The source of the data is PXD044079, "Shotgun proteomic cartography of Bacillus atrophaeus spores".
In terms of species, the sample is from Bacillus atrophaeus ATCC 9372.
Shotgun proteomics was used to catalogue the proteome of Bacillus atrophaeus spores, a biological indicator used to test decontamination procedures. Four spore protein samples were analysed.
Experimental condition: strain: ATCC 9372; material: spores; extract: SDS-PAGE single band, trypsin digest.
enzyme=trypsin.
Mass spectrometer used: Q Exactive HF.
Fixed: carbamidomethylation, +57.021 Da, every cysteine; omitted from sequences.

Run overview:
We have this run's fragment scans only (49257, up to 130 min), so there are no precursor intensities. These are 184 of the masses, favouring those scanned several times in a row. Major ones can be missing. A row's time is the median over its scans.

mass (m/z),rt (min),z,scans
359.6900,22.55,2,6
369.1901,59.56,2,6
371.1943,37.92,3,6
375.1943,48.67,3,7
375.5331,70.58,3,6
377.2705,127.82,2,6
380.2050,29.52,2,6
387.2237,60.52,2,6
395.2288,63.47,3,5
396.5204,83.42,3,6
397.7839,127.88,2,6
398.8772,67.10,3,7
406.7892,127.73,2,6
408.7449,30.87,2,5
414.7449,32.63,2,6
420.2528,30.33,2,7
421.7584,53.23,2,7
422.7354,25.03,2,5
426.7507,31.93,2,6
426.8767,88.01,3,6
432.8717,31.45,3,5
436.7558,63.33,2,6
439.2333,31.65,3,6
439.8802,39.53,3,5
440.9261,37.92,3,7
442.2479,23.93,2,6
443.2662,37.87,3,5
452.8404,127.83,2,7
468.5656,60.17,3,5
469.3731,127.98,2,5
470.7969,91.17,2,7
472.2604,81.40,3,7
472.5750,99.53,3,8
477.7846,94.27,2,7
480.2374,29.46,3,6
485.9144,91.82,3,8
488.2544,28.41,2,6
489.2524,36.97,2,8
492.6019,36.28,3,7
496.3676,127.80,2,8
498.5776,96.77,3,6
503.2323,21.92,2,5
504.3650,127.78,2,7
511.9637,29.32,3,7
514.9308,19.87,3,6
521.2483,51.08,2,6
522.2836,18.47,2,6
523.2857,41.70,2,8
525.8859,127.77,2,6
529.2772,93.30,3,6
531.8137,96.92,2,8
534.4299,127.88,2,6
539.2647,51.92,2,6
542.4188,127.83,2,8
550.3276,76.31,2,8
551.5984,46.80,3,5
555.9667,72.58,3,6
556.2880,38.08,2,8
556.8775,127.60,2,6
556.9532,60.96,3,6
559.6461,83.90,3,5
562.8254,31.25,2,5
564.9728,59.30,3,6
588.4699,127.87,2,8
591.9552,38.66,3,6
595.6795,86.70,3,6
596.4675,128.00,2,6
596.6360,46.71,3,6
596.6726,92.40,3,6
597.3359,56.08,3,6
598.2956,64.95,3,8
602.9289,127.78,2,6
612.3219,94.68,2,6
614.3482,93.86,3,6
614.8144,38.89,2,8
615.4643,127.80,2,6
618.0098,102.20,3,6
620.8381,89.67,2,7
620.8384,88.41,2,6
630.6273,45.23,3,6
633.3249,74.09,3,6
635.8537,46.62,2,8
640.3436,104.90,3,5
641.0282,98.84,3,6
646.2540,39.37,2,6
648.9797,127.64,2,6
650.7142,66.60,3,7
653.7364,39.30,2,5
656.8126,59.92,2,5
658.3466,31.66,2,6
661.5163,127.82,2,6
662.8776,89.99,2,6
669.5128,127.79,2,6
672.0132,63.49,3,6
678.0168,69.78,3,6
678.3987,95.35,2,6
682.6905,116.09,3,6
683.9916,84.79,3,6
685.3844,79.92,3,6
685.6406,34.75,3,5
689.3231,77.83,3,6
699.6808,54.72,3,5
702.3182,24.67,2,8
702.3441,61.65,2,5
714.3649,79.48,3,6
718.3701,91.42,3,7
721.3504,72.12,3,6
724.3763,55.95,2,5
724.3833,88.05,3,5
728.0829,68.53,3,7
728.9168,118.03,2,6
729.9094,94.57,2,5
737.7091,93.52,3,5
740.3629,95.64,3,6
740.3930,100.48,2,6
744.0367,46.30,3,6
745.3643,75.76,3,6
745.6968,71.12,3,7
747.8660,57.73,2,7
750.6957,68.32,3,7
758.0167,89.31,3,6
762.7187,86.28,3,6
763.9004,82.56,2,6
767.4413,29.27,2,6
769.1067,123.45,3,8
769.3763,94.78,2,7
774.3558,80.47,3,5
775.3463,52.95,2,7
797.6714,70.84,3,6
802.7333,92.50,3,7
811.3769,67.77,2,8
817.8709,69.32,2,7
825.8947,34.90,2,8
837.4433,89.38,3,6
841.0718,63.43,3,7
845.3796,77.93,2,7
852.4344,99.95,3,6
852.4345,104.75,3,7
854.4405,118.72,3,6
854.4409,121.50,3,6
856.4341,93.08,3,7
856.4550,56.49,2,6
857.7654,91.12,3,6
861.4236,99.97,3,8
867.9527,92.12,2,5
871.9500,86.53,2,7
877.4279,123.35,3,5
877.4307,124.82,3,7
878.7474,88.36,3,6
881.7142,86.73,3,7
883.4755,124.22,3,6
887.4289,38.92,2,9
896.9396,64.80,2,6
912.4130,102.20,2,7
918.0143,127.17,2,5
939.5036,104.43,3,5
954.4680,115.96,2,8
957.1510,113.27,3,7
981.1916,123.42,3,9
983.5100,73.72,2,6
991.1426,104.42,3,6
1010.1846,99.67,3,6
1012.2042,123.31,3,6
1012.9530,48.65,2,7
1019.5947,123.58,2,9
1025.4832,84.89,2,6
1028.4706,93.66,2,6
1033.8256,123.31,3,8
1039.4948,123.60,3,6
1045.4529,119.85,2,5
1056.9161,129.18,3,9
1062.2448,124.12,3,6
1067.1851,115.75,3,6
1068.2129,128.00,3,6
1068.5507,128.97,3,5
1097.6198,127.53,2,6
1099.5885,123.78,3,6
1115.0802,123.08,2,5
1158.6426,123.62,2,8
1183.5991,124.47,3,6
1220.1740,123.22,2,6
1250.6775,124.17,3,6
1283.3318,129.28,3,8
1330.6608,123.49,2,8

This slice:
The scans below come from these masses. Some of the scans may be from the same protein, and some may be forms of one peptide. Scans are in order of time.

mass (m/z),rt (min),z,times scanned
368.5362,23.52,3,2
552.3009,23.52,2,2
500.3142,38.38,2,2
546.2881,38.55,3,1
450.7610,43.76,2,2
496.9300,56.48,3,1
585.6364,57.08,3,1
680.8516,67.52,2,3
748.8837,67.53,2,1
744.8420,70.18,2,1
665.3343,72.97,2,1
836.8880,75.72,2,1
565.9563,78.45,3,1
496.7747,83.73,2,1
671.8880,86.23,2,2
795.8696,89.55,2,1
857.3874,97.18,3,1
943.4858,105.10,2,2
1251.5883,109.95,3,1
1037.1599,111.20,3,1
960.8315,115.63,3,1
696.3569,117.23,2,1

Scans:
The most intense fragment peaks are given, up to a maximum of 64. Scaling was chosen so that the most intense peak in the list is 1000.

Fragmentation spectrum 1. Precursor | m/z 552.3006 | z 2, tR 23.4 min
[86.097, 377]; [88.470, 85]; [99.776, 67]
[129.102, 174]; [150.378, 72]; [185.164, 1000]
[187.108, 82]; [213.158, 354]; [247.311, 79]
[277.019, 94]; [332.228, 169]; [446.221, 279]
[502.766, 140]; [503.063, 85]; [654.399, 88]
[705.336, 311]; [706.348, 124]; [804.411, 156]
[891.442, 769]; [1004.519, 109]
Best candidate: VLSVDEEKGK, probability 99%
Source protein: General stress protein 13 (BATR1942_13540, A0ABM5M0H5)
Peak annotations: 332.228 (y3); 705.336 (y6); 804.411 (y7); 891.442 (y8); 446.221 (y8²⁺); 1004.519 (y9); 502.766 (y9²⁺); 213.158 (b2); 129.102 (y1-H2O); 187.108 (y2-NH3); 185.164 (a2); 86.097 (immonium L/I)

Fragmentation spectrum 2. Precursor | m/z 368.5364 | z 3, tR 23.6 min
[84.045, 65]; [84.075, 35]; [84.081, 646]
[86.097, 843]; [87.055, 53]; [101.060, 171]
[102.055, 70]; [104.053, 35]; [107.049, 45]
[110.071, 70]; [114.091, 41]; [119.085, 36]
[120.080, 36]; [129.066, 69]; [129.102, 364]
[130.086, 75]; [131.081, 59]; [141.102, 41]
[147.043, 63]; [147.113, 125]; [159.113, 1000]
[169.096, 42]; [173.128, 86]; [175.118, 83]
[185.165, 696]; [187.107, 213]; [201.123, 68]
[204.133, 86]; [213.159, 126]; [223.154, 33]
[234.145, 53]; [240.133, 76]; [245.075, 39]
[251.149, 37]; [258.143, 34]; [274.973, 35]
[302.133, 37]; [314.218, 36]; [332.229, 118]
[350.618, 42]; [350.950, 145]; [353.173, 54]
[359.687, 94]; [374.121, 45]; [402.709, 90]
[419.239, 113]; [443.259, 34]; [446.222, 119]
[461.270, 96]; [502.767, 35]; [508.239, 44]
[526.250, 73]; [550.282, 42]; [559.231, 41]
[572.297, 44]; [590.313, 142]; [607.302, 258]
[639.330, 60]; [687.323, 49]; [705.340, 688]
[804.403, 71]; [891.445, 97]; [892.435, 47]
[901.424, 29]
Same neutral mass as scan 1, in a different charge state and at about the same time. The peaks in common include scan 1's b2, y3, y6, y7, y8, y8²⁺ and y9²⁺.
Best candidate: VLSVDEEKGK, probability 99%
Source protein: General stress protein 13 (BATR1942_13540, A0ABM5M0H5)
Peak annotations: 147.113 (y1); 204.133 (y2); 332.229 (y3); 461.270 (y4); 590.313 (y5); 705.340 (y6); 353.173 (y6²⁺); 804.403 (y7); 402.709 (y7²⁺); 891.445 (y8); 446.222 (y8²⁺); 502.767 (y9²⁺); 213.159 (b2); 129.102 (y1-H2O); 130.086 (y1-NH3); 187.107 (y2-NH3); 314.218 (y3-H2O); 443.259 (y4-H2O); 572.297 (y5-H2O); 687.323 (y6-H2O); 185.165 (a2); 173.128 (LS-CO internal); 201.123 (LS internal); 240.133 (EK-H2O internal); 245.075 (DE internal); 258.143 (EK internal); 302.133 (SVD internal); 374.121 (DEE internal); 84.045 (immonium E-H2O); 84.081 (immonium K-NH3); 86.097 (immonium L/I); 102.055 (immonium E)

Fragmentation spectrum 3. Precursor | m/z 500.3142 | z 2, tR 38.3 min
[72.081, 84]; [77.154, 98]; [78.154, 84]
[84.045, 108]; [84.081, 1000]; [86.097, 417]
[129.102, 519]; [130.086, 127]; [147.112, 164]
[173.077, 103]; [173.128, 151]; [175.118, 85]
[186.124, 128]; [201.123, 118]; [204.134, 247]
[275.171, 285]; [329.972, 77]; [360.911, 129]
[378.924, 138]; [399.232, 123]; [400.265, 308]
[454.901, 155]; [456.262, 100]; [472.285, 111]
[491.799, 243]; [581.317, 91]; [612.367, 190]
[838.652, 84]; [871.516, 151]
Best candidate: KGDVVLIAGK, probability 99%
Source protein: UDP-N-acetylmuramoyl-L-alanyl-D-glutamate--2,6-diaminopimelate ligase (murE, A0ABN3Z842)
Peak annotations: 147.112 (y1); 204.134 (y2); 275.171 (y3); 871.516 (y9); 186.124 (b2); 612.367 (b6); 129.102 (y1-H2O); 130.086 (y1-NH3); 491.799 (p-NH3²⁺); 72.081 (immonium V); 84.081 (immonium K-NH3); 86.097 (immonium L/I)

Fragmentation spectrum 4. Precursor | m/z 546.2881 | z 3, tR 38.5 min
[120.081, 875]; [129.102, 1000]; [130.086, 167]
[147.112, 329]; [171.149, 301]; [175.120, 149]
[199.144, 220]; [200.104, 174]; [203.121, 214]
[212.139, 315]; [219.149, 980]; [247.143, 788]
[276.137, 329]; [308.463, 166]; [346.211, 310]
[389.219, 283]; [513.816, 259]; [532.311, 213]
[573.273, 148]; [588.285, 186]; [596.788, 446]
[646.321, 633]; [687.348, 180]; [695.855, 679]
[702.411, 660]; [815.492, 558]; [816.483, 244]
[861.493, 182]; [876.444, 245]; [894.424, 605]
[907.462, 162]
Best candidate: VFVVVGCGGDRDKTK, probability 90%
Source protein: UDP-N-acetylmuramoyl-L-alanyl-D-glutamate--2,6-diaminopimelate ligase (murE, A0ABN3Z842)
Peak annotations: 147.112 (y1); 876.444 (y8); 596.788 (y11²⁺); 646.321 (y12²⁺); 695.855 (y13²⁺); 247.143 (b2); 346.211 (b3); 129.102 (y1-H2O); 130.086 (y1-NH3); 687.348 (y13-NH3²⁺); 219.149 (a2); 171.149 (VV-CO internal); 199.144 (VV internal); 120.081 (immonium F)

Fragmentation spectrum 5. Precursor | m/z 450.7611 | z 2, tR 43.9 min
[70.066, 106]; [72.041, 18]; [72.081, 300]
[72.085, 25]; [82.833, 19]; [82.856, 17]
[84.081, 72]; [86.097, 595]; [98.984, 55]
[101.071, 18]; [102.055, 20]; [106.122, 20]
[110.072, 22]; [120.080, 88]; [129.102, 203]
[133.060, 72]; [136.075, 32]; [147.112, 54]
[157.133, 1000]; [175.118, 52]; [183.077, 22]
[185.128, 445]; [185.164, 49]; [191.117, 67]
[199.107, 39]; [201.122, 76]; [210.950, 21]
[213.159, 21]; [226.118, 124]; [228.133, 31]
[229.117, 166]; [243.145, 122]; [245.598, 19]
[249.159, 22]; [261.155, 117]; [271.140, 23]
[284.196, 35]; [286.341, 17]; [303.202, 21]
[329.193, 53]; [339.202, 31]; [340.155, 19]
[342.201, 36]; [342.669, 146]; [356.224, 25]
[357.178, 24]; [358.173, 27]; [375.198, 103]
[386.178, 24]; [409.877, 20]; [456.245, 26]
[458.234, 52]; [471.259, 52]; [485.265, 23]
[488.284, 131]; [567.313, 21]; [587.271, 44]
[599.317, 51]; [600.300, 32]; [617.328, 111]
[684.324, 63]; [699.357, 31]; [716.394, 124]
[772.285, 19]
Best candidate: AIVELNKN, probability 99%
Source protein: UDP-N-acetylmuramoyl-L-alanyl-D-glutamate--2,6-diaminopimelate ligase (murE, A0ABN3Z842)
Peak annotations: 133.060 (y1); 261.155 (y2); 375.198 (y3); 488.284 (y4); 617.328 (y5); 716.394 (y6); 185.128 (b2); 284.196 (b3); 243.145 (y2-H2O); 358.173 (y3-NH3); 471.259 (y4-NH3); 599.317 (y5-H2O); 600.300 (y5-NH3); 157.133 (a2); 185.164 (IV-CO internal); 201.122 (VE-CO internal); 213.159 (IV internal); 228.133 (LN internal); 229.117 (VE internal); 342.201 (IVE internal); 357.178 (ELN internal); 456.245 (VELN internal); 72.081 (immonium V); 84.081 (immonium K-NH3); 86.097 (immonium L/I); 102.055 (immonium E)

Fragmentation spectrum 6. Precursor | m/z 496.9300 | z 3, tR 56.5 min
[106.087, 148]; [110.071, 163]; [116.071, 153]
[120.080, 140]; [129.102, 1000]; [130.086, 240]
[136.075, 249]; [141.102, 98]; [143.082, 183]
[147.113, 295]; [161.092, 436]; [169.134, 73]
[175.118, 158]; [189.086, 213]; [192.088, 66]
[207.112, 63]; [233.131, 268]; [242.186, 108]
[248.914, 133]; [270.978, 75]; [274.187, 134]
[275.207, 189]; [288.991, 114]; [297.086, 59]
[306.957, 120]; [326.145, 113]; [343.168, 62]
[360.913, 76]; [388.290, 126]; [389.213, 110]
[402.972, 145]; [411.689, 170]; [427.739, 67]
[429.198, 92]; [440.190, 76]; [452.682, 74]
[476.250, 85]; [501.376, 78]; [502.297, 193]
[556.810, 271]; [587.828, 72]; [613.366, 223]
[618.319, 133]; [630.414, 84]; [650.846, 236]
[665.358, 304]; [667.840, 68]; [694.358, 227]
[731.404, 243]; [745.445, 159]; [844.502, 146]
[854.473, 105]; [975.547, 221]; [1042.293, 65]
Best candidate: TSTSHMVDEILKK, probability 99%
Source protein: UDP-N-acetylmuramoyl-L-alanyl-D-glutamate--2,6-diaminopimelate ligase (murE, A0ABN3Z842)
Peak annotations: 147.113 (y1); 275.207 (y2); 388.290 (y3); 501.376 (y4); 630.414 (y5); 745.445 (y6); 844.502 (y7); 975.547 (y8); 556.810 (y9²⁺); 650.846 (y11²⁺); 694.358 (y12²⁺); 189.086 (b2); 129.102 (y1-H2O); 130.086 (y1-NH3); 161.092 (a2); 326.145 (TSH internal); 110.071 (immonium H)

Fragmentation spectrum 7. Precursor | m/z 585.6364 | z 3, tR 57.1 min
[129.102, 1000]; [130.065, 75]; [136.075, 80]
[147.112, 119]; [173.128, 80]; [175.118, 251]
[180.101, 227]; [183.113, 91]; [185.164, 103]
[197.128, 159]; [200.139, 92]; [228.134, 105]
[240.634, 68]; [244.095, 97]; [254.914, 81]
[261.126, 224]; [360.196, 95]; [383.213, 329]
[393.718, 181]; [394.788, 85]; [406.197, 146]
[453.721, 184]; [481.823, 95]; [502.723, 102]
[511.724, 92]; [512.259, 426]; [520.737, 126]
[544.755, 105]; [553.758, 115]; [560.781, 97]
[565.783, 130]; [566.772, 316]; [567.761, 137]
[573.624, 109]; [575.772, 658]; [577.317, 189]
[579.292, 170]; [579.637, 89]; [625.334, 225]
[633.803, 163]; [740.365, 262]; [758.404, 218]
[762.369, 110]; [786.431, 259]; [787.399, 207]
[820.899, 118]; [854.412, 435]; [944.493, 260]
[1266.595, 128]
Best candidate: no peptide assigned

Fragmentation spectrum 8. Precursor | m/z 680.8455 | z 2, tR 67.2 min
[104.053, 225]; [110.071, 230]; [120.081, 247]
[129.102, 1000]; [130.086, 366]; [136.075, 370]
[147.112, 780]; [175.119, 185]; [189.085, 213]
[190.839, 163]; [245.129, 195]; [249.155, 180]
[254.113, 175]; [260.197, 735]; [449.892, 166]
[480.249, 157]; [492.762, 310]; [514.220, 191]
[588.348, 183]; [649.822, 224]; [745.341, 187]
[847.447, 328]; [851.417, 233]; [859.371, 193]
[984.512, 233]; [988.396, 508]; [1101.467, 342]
Compared with scan 6, this peptide measures about 128.09 Da lighter. The peaks in common include scan 6's b2 and y1. Shifted by that mass, divided by the ion's charge: that scan's y3 to 260.197 (y2 here), y8 to 847.447 (y7 here), y9²⁺ to 492.762 (y8²⁺ here).
Best candidate: TSTSHMVDEILK, probability 99%
Source protein: UDP-N-acetylmuramoyl-L-alanyl-D-glutamate--2,6-diaminopimelate ligase (murE, A0ABN3Z842)
Peak annotations: 147.112 (y1); 260.197 (y2); 847.447 (y7); 984.512 (y8); 492.762 (y8²⁺); 189.085 (b2); 514.220 (b5); 859.371 (b8); 988.396 (b9); 1101.467 (b10); 129.102 (y1-H2O); 130.086 (y1-NH3); 104.053 (immonium M); 110.071 (immonium H)

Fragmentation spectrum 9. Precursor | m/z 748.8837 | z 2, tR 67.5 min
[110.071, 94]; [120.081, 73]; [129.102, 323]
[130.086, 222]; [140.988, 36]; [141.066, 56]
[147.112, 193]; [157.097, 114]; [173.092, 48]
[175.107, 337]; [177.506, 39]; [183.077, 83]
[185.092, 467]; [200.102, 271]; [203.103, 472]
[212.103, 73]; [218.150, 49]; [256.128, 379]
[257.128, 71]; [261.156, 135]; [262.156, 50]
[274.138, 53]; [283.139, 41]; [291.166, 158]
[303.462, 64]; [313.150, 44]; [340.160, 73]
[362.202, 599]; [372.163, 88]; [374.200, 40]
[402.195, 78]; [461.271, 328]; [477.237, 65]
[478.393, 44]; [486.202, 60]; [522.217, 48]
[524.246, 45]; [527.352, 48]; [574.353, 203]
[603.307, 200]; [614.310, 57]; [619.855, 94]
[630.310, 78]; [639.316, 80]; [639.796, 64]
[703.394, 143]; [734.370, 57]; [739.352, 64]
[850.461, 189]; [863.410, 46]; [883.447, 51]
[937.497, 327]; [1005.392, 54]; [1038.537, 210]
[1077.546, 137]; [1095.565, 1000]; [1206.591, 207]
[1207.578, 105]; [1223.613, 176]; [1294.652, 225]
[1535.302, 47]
Best candidate: TTAQGTSFELVTNK, probability 99%
Source protein: UDP-N-acetylmuramoyl-L-alanyl-D-glutamate--2,6-diaminopimelate ligase (murE, A0ABN3Z842)
Peak annotations: 147.112 (y1); 261.156 (y2); 362.202 (y3); 461.271 (y4); 574.353 (y5); 703.394 (y6); 850.461 (y7); 937.497 (y8); 1038.537 (y9); 1095.565 (y10); 1223.613 (y11); 1294.652 (y12); 203.103 (b2); 274.138 (b3); 402.195 (b4); 129.102 (y1-H2O); 130.086 (y1-NH3); 1077.546 (y10-H2O); 1206.591 (y11-NH3); 603.307 (y11-H2O²⁺); 639.316 (y12-NH3²⁺); 185.092 (b2-H2O); 256.128 (b3-H2O); 175.107 (a2); 374.200 (a4); 173.092 (TA internal); 200.102 (AQ internal); 120.081 (immonium F)

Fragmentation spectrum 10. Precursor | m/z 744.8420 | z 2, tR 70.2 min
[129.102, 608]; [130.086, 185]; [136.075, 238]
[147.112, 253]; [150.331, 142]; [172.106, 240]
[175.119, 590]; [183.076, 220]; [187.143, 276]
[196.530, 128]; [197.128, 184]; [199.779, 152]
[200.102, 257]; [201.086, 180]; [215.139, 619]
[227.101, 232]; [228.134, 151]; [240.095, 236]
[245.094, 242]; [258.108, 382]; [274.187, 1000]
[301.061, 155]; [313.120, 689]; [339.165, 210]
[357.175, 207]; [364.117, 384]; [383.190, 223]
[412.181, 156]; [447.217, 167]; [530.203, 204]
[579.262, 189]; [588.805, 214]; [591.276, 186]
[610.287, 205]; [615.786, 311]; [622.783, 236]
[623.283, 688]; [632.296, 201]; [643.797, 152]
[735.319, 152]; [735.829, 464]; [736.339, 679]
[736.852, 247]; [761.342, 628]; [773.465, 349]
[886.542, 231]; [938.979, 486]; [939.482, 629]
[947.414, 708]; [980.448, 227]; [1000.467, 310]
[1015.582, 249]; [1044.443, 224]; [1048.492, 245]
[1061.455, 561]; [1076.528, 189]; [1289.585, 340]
Best candidate: QADLNWENEDVR, probability 99%
Source protein: oligo-1,6-glucosidase (BATR1942_20050, A0ABM5M4A6)
Peak annotations: 175.119 (y1); 274.187 (y2); 632.296 (y5); 761.342 (y6); 947.414 (y7); 1061.455 (y8); 1289.585 (y10); 200.102 (b2); 1044.443 (y8-NH3); 579.262 (y9-NH3²⁺); 183.076 (b2-NH3); 172.106 (a2); 735.829 (p-H2O²⁺)
Likely interfering peptide: QEVPEEEYTIELGKADVKR (3+, m/z 745.05): 258.108 (b2); 357.175 (b3); 773.465 (y7); 886.542 (y8); 1015.582 (y9)

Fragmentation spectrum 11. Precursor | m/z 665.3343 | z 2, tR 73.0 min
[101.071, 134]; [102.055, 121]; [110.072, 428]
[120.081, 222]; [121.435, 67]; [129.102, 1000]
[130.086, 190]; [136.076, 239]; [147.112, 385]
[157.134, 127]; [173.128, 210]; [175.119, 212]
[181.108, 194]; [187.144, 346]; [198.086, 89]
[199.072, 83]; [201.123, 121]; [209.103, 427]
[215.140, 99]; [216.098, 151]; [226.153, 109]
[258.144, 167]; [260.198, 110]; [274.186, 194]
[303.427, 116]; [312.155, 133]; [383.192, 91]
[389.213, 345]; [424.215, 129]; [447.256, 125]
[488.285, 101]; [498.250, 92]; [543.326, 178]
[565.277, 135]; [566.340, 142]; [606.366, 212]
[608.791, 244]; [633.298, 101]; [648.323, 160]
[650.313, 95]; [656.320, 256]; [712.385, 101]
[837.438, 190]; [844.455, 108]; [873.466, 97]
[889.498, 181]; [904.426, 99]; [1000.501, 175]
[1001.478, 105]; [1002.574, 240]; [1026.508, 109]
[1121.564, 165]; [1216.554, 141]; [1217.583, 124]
Best candidate: HAGFTDGTPWLK, probability 90%
Source protein: oligo-1,6-glucosidase (BATR1942_20050, A0ABM5M4A6)
Peak annotations: 147.112 (y1); 260.198 (y2); 543.326 (y4); 1121.564 (y10); 209.103 (b2); 129.102 (y1-H2O); 130.086 (y1-NH3); 181.108 (a2); 656.320 (p-H2O²⁺); 110.072 (immonium H); 120.081 (immonium F)

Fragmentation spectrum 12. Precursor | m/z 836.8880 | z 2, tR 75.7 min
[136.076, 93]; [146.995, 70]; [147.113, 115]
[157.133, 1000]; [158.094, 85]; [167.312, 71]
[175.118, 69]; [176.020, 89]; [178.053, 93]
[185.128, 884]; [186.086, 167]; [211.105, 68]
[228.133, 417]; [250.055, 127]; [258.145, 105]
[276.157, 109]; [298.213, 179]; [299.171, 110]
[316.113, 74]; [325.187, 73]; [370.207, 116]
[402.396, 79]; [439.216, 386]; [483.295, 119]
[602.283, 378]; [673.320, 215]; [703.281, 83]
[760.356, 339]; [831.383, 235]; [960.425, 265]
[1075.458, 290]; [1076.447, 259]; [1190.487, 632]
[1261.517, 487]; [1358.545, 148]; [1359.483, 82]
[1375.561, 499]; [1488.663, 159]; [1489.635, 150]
Best candidate: AILNADDEASAYYEK, probability 99%
Source protein: UDP-N-acetylmuramoyl-L-alanyl-D-glutamate--2,6-diaminopimelate ligase (murE, A0ABN3Z842)
Peak annotations: 147.113 (y1); 276.157 (y2); 439.216 (y3); 602.283 (y4); 673.320 (y5); 760.356 (y6); 831.383 (y7); 960.425 (y8); 1075.458 (y9); 1190.487 (y10); 1261.517 (y11); 1375.561 (y12); 1488.663 (y13); 185.128 (b2); 298.213 (b3); 483.295 (b5); 258.145 (y2-H2O); 1358.545 (y12-NH3); 157.133 (a2); 158.094 (NA-CO internal); 186.086 (NA internal); 228.133 (LN internal); 299.171 (LNA internal); 316.113 (DEA internal); 136.076 (immonium Y)

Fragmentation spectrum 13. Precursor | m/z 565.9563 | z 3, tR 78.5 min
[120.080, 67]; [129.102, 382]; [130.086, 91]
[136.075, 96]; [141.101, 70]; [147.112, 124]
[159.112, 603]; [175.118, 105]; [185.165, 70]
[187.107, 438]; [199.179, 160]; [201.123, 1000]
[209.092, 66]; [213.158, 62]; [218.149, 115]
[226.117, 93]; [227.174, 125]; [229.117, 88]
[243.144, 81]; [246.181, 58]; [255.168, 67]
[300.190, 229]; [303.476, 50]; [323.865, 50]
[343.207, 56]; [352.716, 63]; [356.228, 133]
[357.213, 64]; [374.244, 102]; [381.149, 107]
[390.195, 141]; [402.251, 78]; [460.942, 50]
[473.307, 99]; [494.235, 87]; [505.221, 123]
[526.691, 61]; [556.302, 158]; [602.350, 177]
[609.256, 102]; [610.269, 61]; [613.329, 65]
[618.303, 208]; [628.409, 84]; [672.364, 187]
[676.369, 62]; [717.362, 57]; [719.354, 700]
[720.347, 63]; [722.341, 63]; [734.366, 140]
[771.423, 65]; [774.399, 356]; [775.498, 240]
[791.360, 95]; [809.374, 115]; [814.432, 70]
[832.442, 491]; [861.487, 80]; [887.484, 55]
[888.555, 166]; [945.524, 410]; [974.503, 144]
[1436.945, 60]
Best candidate: DINEHLSIGDEVQVK, probability 99%
Source protein: General stress protein 13 (BATR1942_13540, A0ABM5M0H5)
Peak annotations: 147.112 (y1); 246.181 (y2); 374.244 (y3); 473.307 (y4); 602.350 (y5); 774.399 (y7); 887.484 (y8); 974.503 (y9); 734.366 (y13²⁺); 229.117 (b2); 609.256 (b5); 722.341 (b6); 809.374 (b7); 129.102 (y1-H2O); 130.086 (y1-NH3); 356.228 (y3-H2O); 357.213 (y3-NH3); 791.360 (b7-H2O); 201.123 (a2); 381.149 (NEH internal); 494.235 (INEH internal)

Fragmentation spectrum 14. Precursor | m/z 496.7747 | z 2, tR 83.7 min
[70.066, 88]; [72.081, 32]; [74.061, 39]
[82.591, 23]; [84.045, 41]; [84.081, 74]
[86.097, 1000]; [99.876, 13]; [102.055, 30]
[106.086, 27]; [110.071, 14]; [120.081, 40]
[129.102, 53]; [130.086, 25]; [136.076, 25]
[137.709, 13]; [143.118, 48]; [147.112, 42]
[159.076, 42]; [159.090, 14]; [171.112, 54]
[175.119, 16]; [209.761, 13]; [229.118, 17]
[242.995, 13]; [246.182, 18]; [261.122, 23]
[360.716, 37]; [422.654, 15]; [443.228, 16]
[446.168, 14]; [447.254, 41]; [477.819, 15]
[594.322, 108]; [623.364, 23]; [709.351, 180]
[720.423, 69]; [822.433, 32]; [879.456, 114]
Best candidate: LGIDFSNVK, probability 99%
Source protein: Piezosome subunit (BATR1942_10695, A0ABN3ZBA1)
Peak annotations: 147.112 (y1); 246.182 (y2); 447.254 (y4); 594.322 (y5); 709.351 (y6); 822.433 (y7); 879.456 (y8); 171.112 (b2); 129.102 (y1-H2O); 130.086 (y1-NH3); 143.118 (a2); 229.118 (ID internal); 72.081 (immonium V); 84.081 (immonium K-NH3); 86.097 (immonium L/I); 120.081 (immonium F)

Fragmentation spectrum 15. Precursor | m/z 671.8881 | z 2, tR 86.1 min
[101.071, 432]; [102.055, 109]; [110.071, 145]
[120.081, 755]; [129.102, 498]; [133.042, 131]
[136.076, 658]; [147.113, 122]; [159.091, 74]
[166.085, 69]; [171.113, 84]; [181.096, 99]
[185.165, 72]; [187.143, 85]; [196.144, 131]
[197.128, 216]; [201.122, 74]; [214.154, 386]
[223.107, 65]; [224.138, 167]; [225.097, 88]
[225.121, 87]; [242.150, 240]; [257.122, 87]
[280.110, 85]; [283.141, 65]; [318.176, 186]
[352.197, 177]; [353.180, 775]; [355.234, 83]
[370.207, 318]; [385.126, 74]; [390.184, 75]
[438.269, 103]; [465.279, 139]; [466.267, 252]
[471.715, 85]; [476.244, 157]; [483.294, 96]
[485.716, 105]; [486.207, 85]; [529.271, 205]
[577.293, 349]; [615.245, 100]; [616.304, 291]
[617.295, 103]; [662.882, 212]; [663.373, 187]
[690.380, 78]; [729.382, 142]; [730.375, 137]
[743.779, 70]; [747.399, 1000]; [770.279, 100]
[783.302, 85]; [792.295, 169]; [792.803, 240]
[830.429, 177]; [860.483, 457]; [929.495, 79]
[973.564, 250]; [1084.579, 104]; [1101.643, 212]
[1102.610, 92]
Best candidate: QLQLIGITGTNGK, probability 99%
Source protein: UDP-N-acetylmuramoyl-L-alanyl-D-glutamate--2,6-diaminopimelate ligase (murE, A0ABN3Z842)
Peak annotations: 147.113 (y1); 318.176 (y3); 476.244 (y5); 577.293 (y6); 690.380 (y7); 747.399 (y8); 860.483 (y9); 973.564 (y10); 242.150 (b2); 370.207 (b3); 483.294 (b4); 129.102 (y1-H2O); 729.382 (y8-H2O); 730.375 (y8-NH3); 224.138 (b2-H2O); 225.121 (b2-NH3); 352.197 (b3-H2O); 353.180 (b3-NH3); 465.279 (b4-H2O); 466.267 (b4-NH3); 101.071 (a1); 214.154 (a2); 662.882 (p-H2O²⁺); 663.373 (p-NH3²⁺); 171.113 (IG internal); 355.234 (LQL internal)

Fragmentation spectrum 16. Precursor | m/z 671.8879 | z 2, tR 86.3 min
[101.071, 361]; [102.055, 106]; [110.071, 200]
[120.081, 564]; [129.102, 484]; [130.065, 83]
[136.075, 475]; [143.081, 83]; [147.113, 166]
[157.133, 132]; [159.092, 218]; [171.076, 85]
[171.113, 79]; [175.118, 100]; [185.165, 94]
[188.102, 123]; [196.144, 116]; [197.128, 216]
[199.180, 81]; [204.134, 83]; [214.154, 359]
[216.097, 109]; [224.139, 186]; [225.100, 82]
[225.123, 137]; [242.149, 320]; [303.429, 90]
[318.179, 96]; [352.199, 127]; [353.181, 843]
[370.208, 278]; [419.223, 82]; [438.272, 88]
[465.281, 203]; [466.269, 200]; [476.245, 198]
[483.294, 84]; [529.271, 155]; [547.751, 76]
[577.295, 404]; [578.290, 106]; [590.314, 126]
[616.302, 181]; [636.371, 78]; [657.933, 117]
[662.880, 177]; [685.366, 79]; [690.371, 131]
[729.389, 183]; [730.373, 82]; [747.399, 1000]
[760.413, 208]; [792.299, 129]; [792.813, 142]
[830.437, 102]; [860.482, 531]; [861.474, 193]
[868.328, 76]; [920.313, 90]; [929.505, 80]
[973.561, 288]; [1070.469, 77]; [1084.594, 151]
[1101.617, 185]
Same precursor as scan 15 and at about the same time. Shared peaks include that scan's y1, y3, y5, y6, y7, y8, y9 and y10.
Best candidate: QLQLIGITGTNGK, probability 99%
Source protein: UDP-N-acetylmuramoyl-L-alanyl-D-glutamate--2,6-diaminopimelate ligase (murE, A0ABN3Z842)
Peak annotations: 147.113 (y1); 204.134 (y2); 318.179 (y3); 419.223 (y4); 476.245 (y5); 577.295 (y6); 690.371 (y7); 747.399 (y8); 860.482 (y9); 973.561 (y10); 1101.617 (y11); 242.149 (b2); 370.208 (b3); 483.294 (b4); 129.102 (y1-H2O); 729.389 (y8-H2O); 730.373 (y8-NH3); 1084.594 (y11-NH3); 224.139 (b2-H2O); 225.123 (b2-NH3); 352.199 (b3-H2O); 353.181 (b3-NH3); 465.281 (b4-H2O); 466.269 (b4-NH3); 636.371 (b6-NH3); 101.071 (a1); 214.154 (a2); 662.880 (p-H2O²⁺); 171.113 (IG internal); 188.102 (TN-CO internal); 216.097 (TN internal)

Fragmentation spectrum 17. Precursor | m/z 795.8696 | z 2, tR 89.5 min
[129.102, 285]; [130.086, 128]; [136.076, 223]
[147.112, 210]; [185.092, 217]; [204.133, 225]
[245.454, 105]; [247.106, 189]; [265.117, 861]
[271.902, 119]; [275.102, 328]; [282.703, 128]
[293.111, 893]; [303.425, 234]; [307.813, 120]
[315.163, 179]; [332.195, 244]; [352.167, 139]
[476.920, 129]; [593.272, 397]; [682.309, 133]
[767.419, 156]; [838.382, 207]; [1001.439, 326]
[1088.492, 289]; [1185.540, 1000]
Best candidate: EYLPSYEDYVQGK, probability 99%
Source protein: oligo-1,6-glucosidase (BATR1942_20050, A0ABM5M4A6)
Peak annotations: 147.112 (y1); 204.133 (y2); 332.195 (y3); 838.382 (y7); 1001.439 (y8); 1088.492 (y9); 1185.540 (y10); 593.272 (y10²⁺); 293.111 (b2); 129.102 (y1-H2O); 130.086 (y1-NH3); 315.163 (y3-NH3); 275.102 (b2-H2O); 265.117 (a2); 185.092 (PS internal); 136.076 (immonium Y)

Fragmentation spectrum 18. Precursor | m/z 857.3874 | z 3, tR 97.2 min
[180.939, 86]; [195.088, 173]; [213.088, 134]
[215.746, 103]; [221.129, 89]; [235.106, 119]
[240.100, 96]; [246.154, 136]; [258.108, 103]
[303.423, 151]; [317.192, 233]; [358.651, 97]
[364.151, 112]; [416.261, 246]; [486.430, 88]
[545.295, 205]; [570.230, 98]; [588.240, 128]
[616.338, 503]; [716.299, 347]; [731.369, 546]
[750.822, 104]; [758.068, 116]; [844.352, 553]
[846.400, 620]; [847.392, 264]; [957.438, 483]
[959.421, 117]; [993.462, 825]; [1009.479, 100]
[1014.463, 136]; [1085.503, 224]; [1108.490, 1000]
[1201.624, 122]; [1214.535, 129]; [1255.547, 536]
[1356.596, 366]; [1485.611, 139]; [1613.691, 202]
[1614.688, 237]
Best candidate: GHETYQQIGAETFDFDDAEVAAR, probability 99%
Source protein: UDP-N-acetylmuramoyl-L-alanyl-D-glutamate--2,6-diaminopimelate ligase (murE, A0ABN3Z842)
Peak annotations: 246.154 (y2); 317.192 (y3); 416.261 (y4); 545.295 (y5); 616.338 (y6); 731.369 (y7); 846.400 (y8); 993.462 (y9); 1108.490 (y10); 1255.547 (y11); 1356.596 (y12); 1613.691 (y15); 195.088 (b2); 588.240 (b5); 716.299 (b6); 358.651 (b6²⁺); 844.352 (b7); 957.438 (b8); 1014.463 (b9); 1085.503 (b10); 1214.535 (b11); 570.230 (b5-H2O); 258.108 (GAE internal); 364.151 (TFD internal); 1614.688 (y15 isotope)

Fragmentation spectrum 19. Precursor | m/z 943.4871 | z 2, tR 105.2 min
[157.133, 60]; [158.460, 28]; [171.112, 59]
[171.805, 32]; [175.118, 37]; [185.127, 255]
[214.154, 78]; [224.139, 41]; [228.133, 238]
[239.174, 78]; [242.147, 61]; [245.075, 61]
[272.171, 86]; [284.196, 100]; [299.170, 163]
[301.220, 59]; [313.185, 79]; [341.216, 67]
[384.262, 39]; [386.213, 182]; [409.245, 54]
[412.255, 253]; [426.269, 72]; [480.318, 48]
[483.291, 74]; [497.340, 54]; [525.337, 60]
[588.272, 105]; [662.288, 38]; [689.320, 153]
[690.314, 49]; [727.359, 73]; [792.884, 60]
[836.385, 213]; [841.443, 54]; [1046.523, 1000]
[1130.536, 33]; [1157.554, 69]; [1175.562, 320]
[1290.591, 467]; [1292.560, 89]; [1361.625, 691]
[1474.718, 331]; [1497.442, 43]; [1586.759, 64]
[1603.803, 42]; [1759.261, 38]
Best candidate: IAVQLADEPIFTSDNPR, probability 99%
Source protein: UDP-N-acetylmuramoyl-L-alanyl-D-glutamate--2,6-diaminopimelate ligase (murE, A0ABN3Z842)
Peak annotations: 175.118 (y1); 272.171 (y2); 386.213 (y3); 588.272 (y5); 689.320 (y6); 836.385 (y7); 1046.523 (y9); 1175.562 (y10); 1290.591 (y11); 1361.625 (y12); 1474.718 (y13); 185.127 (b2); 284.196 (b3); 412.255 (b4); 525.337 (b5); 1157.554 (y10-H2O); 792.884 (y14-H2O²⁺); 157.133 (a2); 384.262 (a4); 497.340 (a5); 171.112 (AV internal); 214.154 (QL-CO internal); 228.133 (VQ internal); 242.147 (QL internal); 245.075 (DE internal); 299.170 (AVQ internal); 313.185 (QLA internal); 341.216 (VQL internal)

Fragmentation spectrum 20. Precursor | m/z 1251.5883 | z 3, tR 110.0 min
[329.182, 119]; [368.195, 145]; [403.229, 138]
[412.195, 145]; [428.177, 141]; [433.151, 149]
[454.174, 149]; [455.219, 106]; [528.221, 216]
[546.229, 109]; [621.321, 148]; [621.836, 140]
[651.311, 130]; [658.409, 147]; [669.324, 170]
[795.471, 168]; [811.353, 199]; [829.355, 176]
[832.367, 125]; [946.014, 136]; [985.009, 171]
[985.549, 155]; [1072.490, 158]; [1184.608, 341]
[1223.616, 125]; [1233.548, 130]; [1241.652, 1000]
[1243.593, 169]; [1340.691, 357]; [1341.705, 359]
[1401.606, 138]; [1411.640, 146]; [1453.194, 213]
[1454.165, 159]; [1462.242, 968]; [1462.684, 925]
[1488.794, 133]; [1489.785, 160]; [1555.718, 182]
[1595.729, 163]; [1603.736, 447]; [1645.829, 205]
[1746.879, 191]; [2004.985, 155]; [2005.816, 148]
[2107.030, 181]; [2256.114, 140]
Best candidate: unknown

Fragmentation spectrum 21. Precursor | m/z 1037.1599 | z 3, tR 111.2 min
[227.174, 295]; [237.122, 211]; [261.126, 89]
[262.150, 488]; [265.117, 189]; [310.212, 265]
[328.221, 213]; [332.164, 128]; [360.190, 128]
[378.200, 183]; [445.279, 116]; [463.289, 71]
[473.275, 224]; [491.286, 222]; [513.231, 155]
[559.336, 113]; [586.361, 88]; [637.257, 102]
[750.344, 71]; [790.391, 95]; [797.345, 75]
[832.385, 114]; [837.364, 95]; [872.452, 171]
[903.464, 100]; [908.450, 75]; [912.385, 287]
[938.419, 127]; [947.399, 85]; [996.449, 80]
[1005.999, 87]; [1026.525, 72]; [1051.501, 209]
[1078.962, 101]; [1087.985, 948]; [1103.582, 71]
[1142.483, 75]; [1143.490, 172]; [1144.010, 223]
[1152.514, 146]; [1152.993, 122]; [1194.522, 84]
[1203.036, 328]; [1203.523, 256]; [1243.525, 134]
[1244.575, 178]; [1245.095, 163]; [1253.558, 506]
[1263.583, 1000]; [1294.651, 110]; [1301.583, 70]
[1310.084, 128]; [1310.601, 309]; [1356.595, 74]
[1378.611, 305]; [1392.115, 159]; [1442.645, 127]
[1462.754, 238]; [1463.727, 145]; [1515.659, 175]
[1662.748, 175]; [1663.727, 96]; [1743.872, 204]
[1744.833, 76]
Best candidate: LLTYLTTEPSVNDFHDPDITSIEMDSR, probability 99%
Source protein: UDP-N-acetylmuramoyl-L-alanyl-D-glutamate--2,6-diaminopimelate ligase (murE, A0ABN3Z842)
Peak annotations: 262.150 (y2); 637.257 (y5); 750.344 (y6); 837.364 (y7); 938.419 (y8); 1051.501 (y9); 1263.583 (y11); 1378.611 (y12); 1515.659 (y13); 1662.748 (y14); 1087.985 (y19²⁺); 1152.514 (y20²⁺); 1203.036 (y21²⁺); 1253.558 (y22²⁺); 1310.084 (y23²⁺); 227.174 (b2); 328.221 (b3); 491.286 (b4); 1078.962 (y19-H2O²⁺); 1143.490 (y20-H2O²⁺); 1144.010 (y20-NH3²⁺); 1194.522 (y21-NH3²⁺); 1301.583 (y23-NH3²⁺); 310.212 (b3-H2O); 473.275 (b4-H2O); 586.361 (b5-H2O); 463.289 (a4); 237.122 (TY-CO internal); 265.117 (TY internal); 360.190 (LTY-H2O internal); 378.200 (LTY internal); 513.231 (PSVND internal)

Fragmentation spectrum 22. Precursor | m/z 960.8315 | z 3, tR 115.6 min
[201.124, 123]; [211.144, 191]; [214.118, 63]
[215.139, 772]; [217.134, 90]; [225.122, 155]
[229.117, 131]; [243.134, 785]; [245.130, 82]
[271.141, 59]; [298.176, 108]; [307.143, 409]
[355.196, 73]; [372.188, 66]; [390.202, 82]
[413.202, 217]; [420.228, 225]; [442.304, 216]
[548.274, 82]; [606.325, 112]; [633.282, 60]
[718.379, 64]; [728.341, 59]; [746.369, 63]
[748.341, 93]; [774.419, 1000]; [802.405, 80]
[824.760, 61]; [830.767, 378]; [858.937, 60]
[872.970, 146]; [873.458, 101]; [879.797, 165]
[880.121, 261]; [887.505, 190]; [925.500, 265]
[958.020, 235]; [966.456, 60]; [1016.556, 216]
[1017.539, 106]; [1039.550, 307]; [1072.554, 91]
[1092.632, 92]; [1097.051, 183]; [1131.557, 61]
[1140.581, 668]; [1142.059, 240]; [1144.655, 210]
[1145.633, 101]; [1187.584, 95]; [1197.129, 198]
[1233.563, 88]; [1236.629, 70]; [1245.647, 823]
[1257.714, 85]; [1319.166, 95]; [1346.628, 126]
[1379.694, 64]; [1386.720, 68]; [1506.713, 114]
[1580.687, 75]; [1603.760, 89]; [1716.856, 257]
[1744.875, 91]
Best candidate: unassigned

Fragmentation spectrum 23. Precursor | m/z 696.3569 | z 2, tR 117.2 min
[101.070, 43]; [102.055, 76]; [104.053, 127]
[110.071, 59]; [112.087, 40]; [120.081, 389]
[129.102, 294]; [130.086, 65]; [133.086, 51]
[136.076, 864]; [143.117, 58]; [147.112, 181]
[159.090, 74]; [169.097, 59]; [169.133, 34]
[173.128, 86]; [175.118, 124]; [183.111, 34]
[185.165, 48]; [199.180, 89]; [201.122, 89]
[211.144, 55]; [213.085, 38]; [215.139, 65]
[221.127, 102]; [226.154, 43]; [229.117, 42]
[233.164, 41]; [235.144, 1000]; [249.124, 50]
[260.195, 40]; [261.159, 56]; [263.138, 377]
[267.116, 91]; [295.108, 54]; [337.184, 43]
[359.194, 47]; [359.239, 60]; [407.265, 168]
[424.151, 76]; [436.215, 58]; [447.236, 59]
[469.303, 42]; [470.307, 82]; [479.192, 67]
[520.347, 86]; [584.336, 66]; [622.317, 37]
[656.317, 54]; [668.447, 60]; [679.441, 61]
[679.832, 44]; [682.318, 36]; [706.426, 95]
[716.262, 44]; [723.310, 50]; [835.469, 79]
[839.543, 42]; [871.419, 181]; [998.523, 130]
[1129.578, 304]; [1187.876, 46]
Best candidate: YVMYEWLFLK, probability 99%
Source protein: YkoN (BATR1942_04400, A0ABN3Z743)
Peak annotations: 147.112 (y1); 260.195 (y2); 407.265 (y3); 520.347 (y4); 706.426 (y5); 835.469 (y6); 998.523 (y7); 1129.578 (y8); 263.138 (b2); 129.102 (y1-H2O); 130.086 (y1-NH3); 235.144 (a2); 233.164 (LF-CO internal); 261.159 (LF internal); 267.116 (MY-CO internal); 295.108 (MY internal); 424.151 (MYE internal); 447.236 (WLF internal); 479.192 (YEW internal); 102.055 (immonium E); 104.053 (immonium M); 120.081 (immonium F); 136.076 (immonium Y); 159.090 (immonium W)

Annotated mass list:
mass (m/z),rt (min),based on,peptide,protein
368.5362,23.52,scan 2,VLSVDEEKGK,General stress protein 13 (A0ABM5M0H5)
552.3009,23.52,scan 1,VLSVDEEKGK,General stress protein 13 (A0ABM5M0H5)
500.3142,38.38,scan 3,KGDVVLIAGK,murE
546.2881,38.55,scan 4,VFVVVGCGGDRDKTK,murE
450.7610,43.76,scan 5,AIVELNKN,murE
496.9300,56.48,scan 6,TSTSHMVDEILKK,murE
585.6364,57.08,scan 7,unassigned,-
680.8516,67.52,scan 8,TSTSHMVDEILK,murE
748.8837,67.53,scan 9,TTAQGTSFELVTNK,murE
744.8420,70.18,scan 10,QADLNWENEDVR,"oligo-1,6-glucosidase (A0ABM5M4A6)"
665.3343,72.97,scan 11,HAGFTDGTPWLK,"oligo-1,6-glucosidase (A0ABM5M4A6)"
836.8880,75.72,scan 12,AILNADDEASAYYEK,murE
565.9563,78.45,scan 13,DINEHLSIGDEVQVK,General stress protein 13 (A0ABM5M0H5)
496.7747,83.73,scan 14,LGIDFSNVK,Piezosome subunit (A0ABN3ZBA1)
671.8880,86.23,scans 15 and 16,QLQLIGITGTNGK,murE
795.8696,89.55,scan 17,EYLPSYEDYVQGK,"oligo-1,6-glucosidase (A0ABM5M4A6)"
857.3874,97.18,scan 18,GHETYQQIGAETFDFDDAEVAAR,murE
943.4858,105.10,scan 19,IAVQLADEPIFTSDNPR,murE
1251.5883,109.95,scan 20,unassigned,-
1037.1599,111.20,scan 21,LLTYLTTEPSVNDFHDPDITSIEMDSR,murE
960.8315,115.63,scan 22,unassigned,-
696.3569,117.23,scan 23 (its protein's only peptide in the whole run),YVMYEWLFLK,YkoN (A0ABN3Z743) (rests on one peptide)

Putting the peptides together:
- Scans 1, 2 and 13: 2 peptides of General stress protein 13 (BATR1942_13540, A0ABM5M0H5). These scans cover residues 47-71 of its 130 residues.
- Scans 3, 4, 5, 6, 8, 9, 12, 15, 16, 18, 19 and 21: 11 peptides of UDP-N-acetylmuramoyl-L-alanyl-D-glutamate--2,6-diaminopimelate ligase (murE, A0ABN3Z842). These scans cover residues 6-32, 101-126, 237-251, 275-288, 374-388, 395-411 and 450-490 of its 490 residues.
- Scans 10, 11 and 17: 3 peptides of oligo-1,6-glucosidase (BATR1942_20050, A0ABM5M4A6). These scans cover residues 167-178, 208-220 and 430-441 of its 561 residues.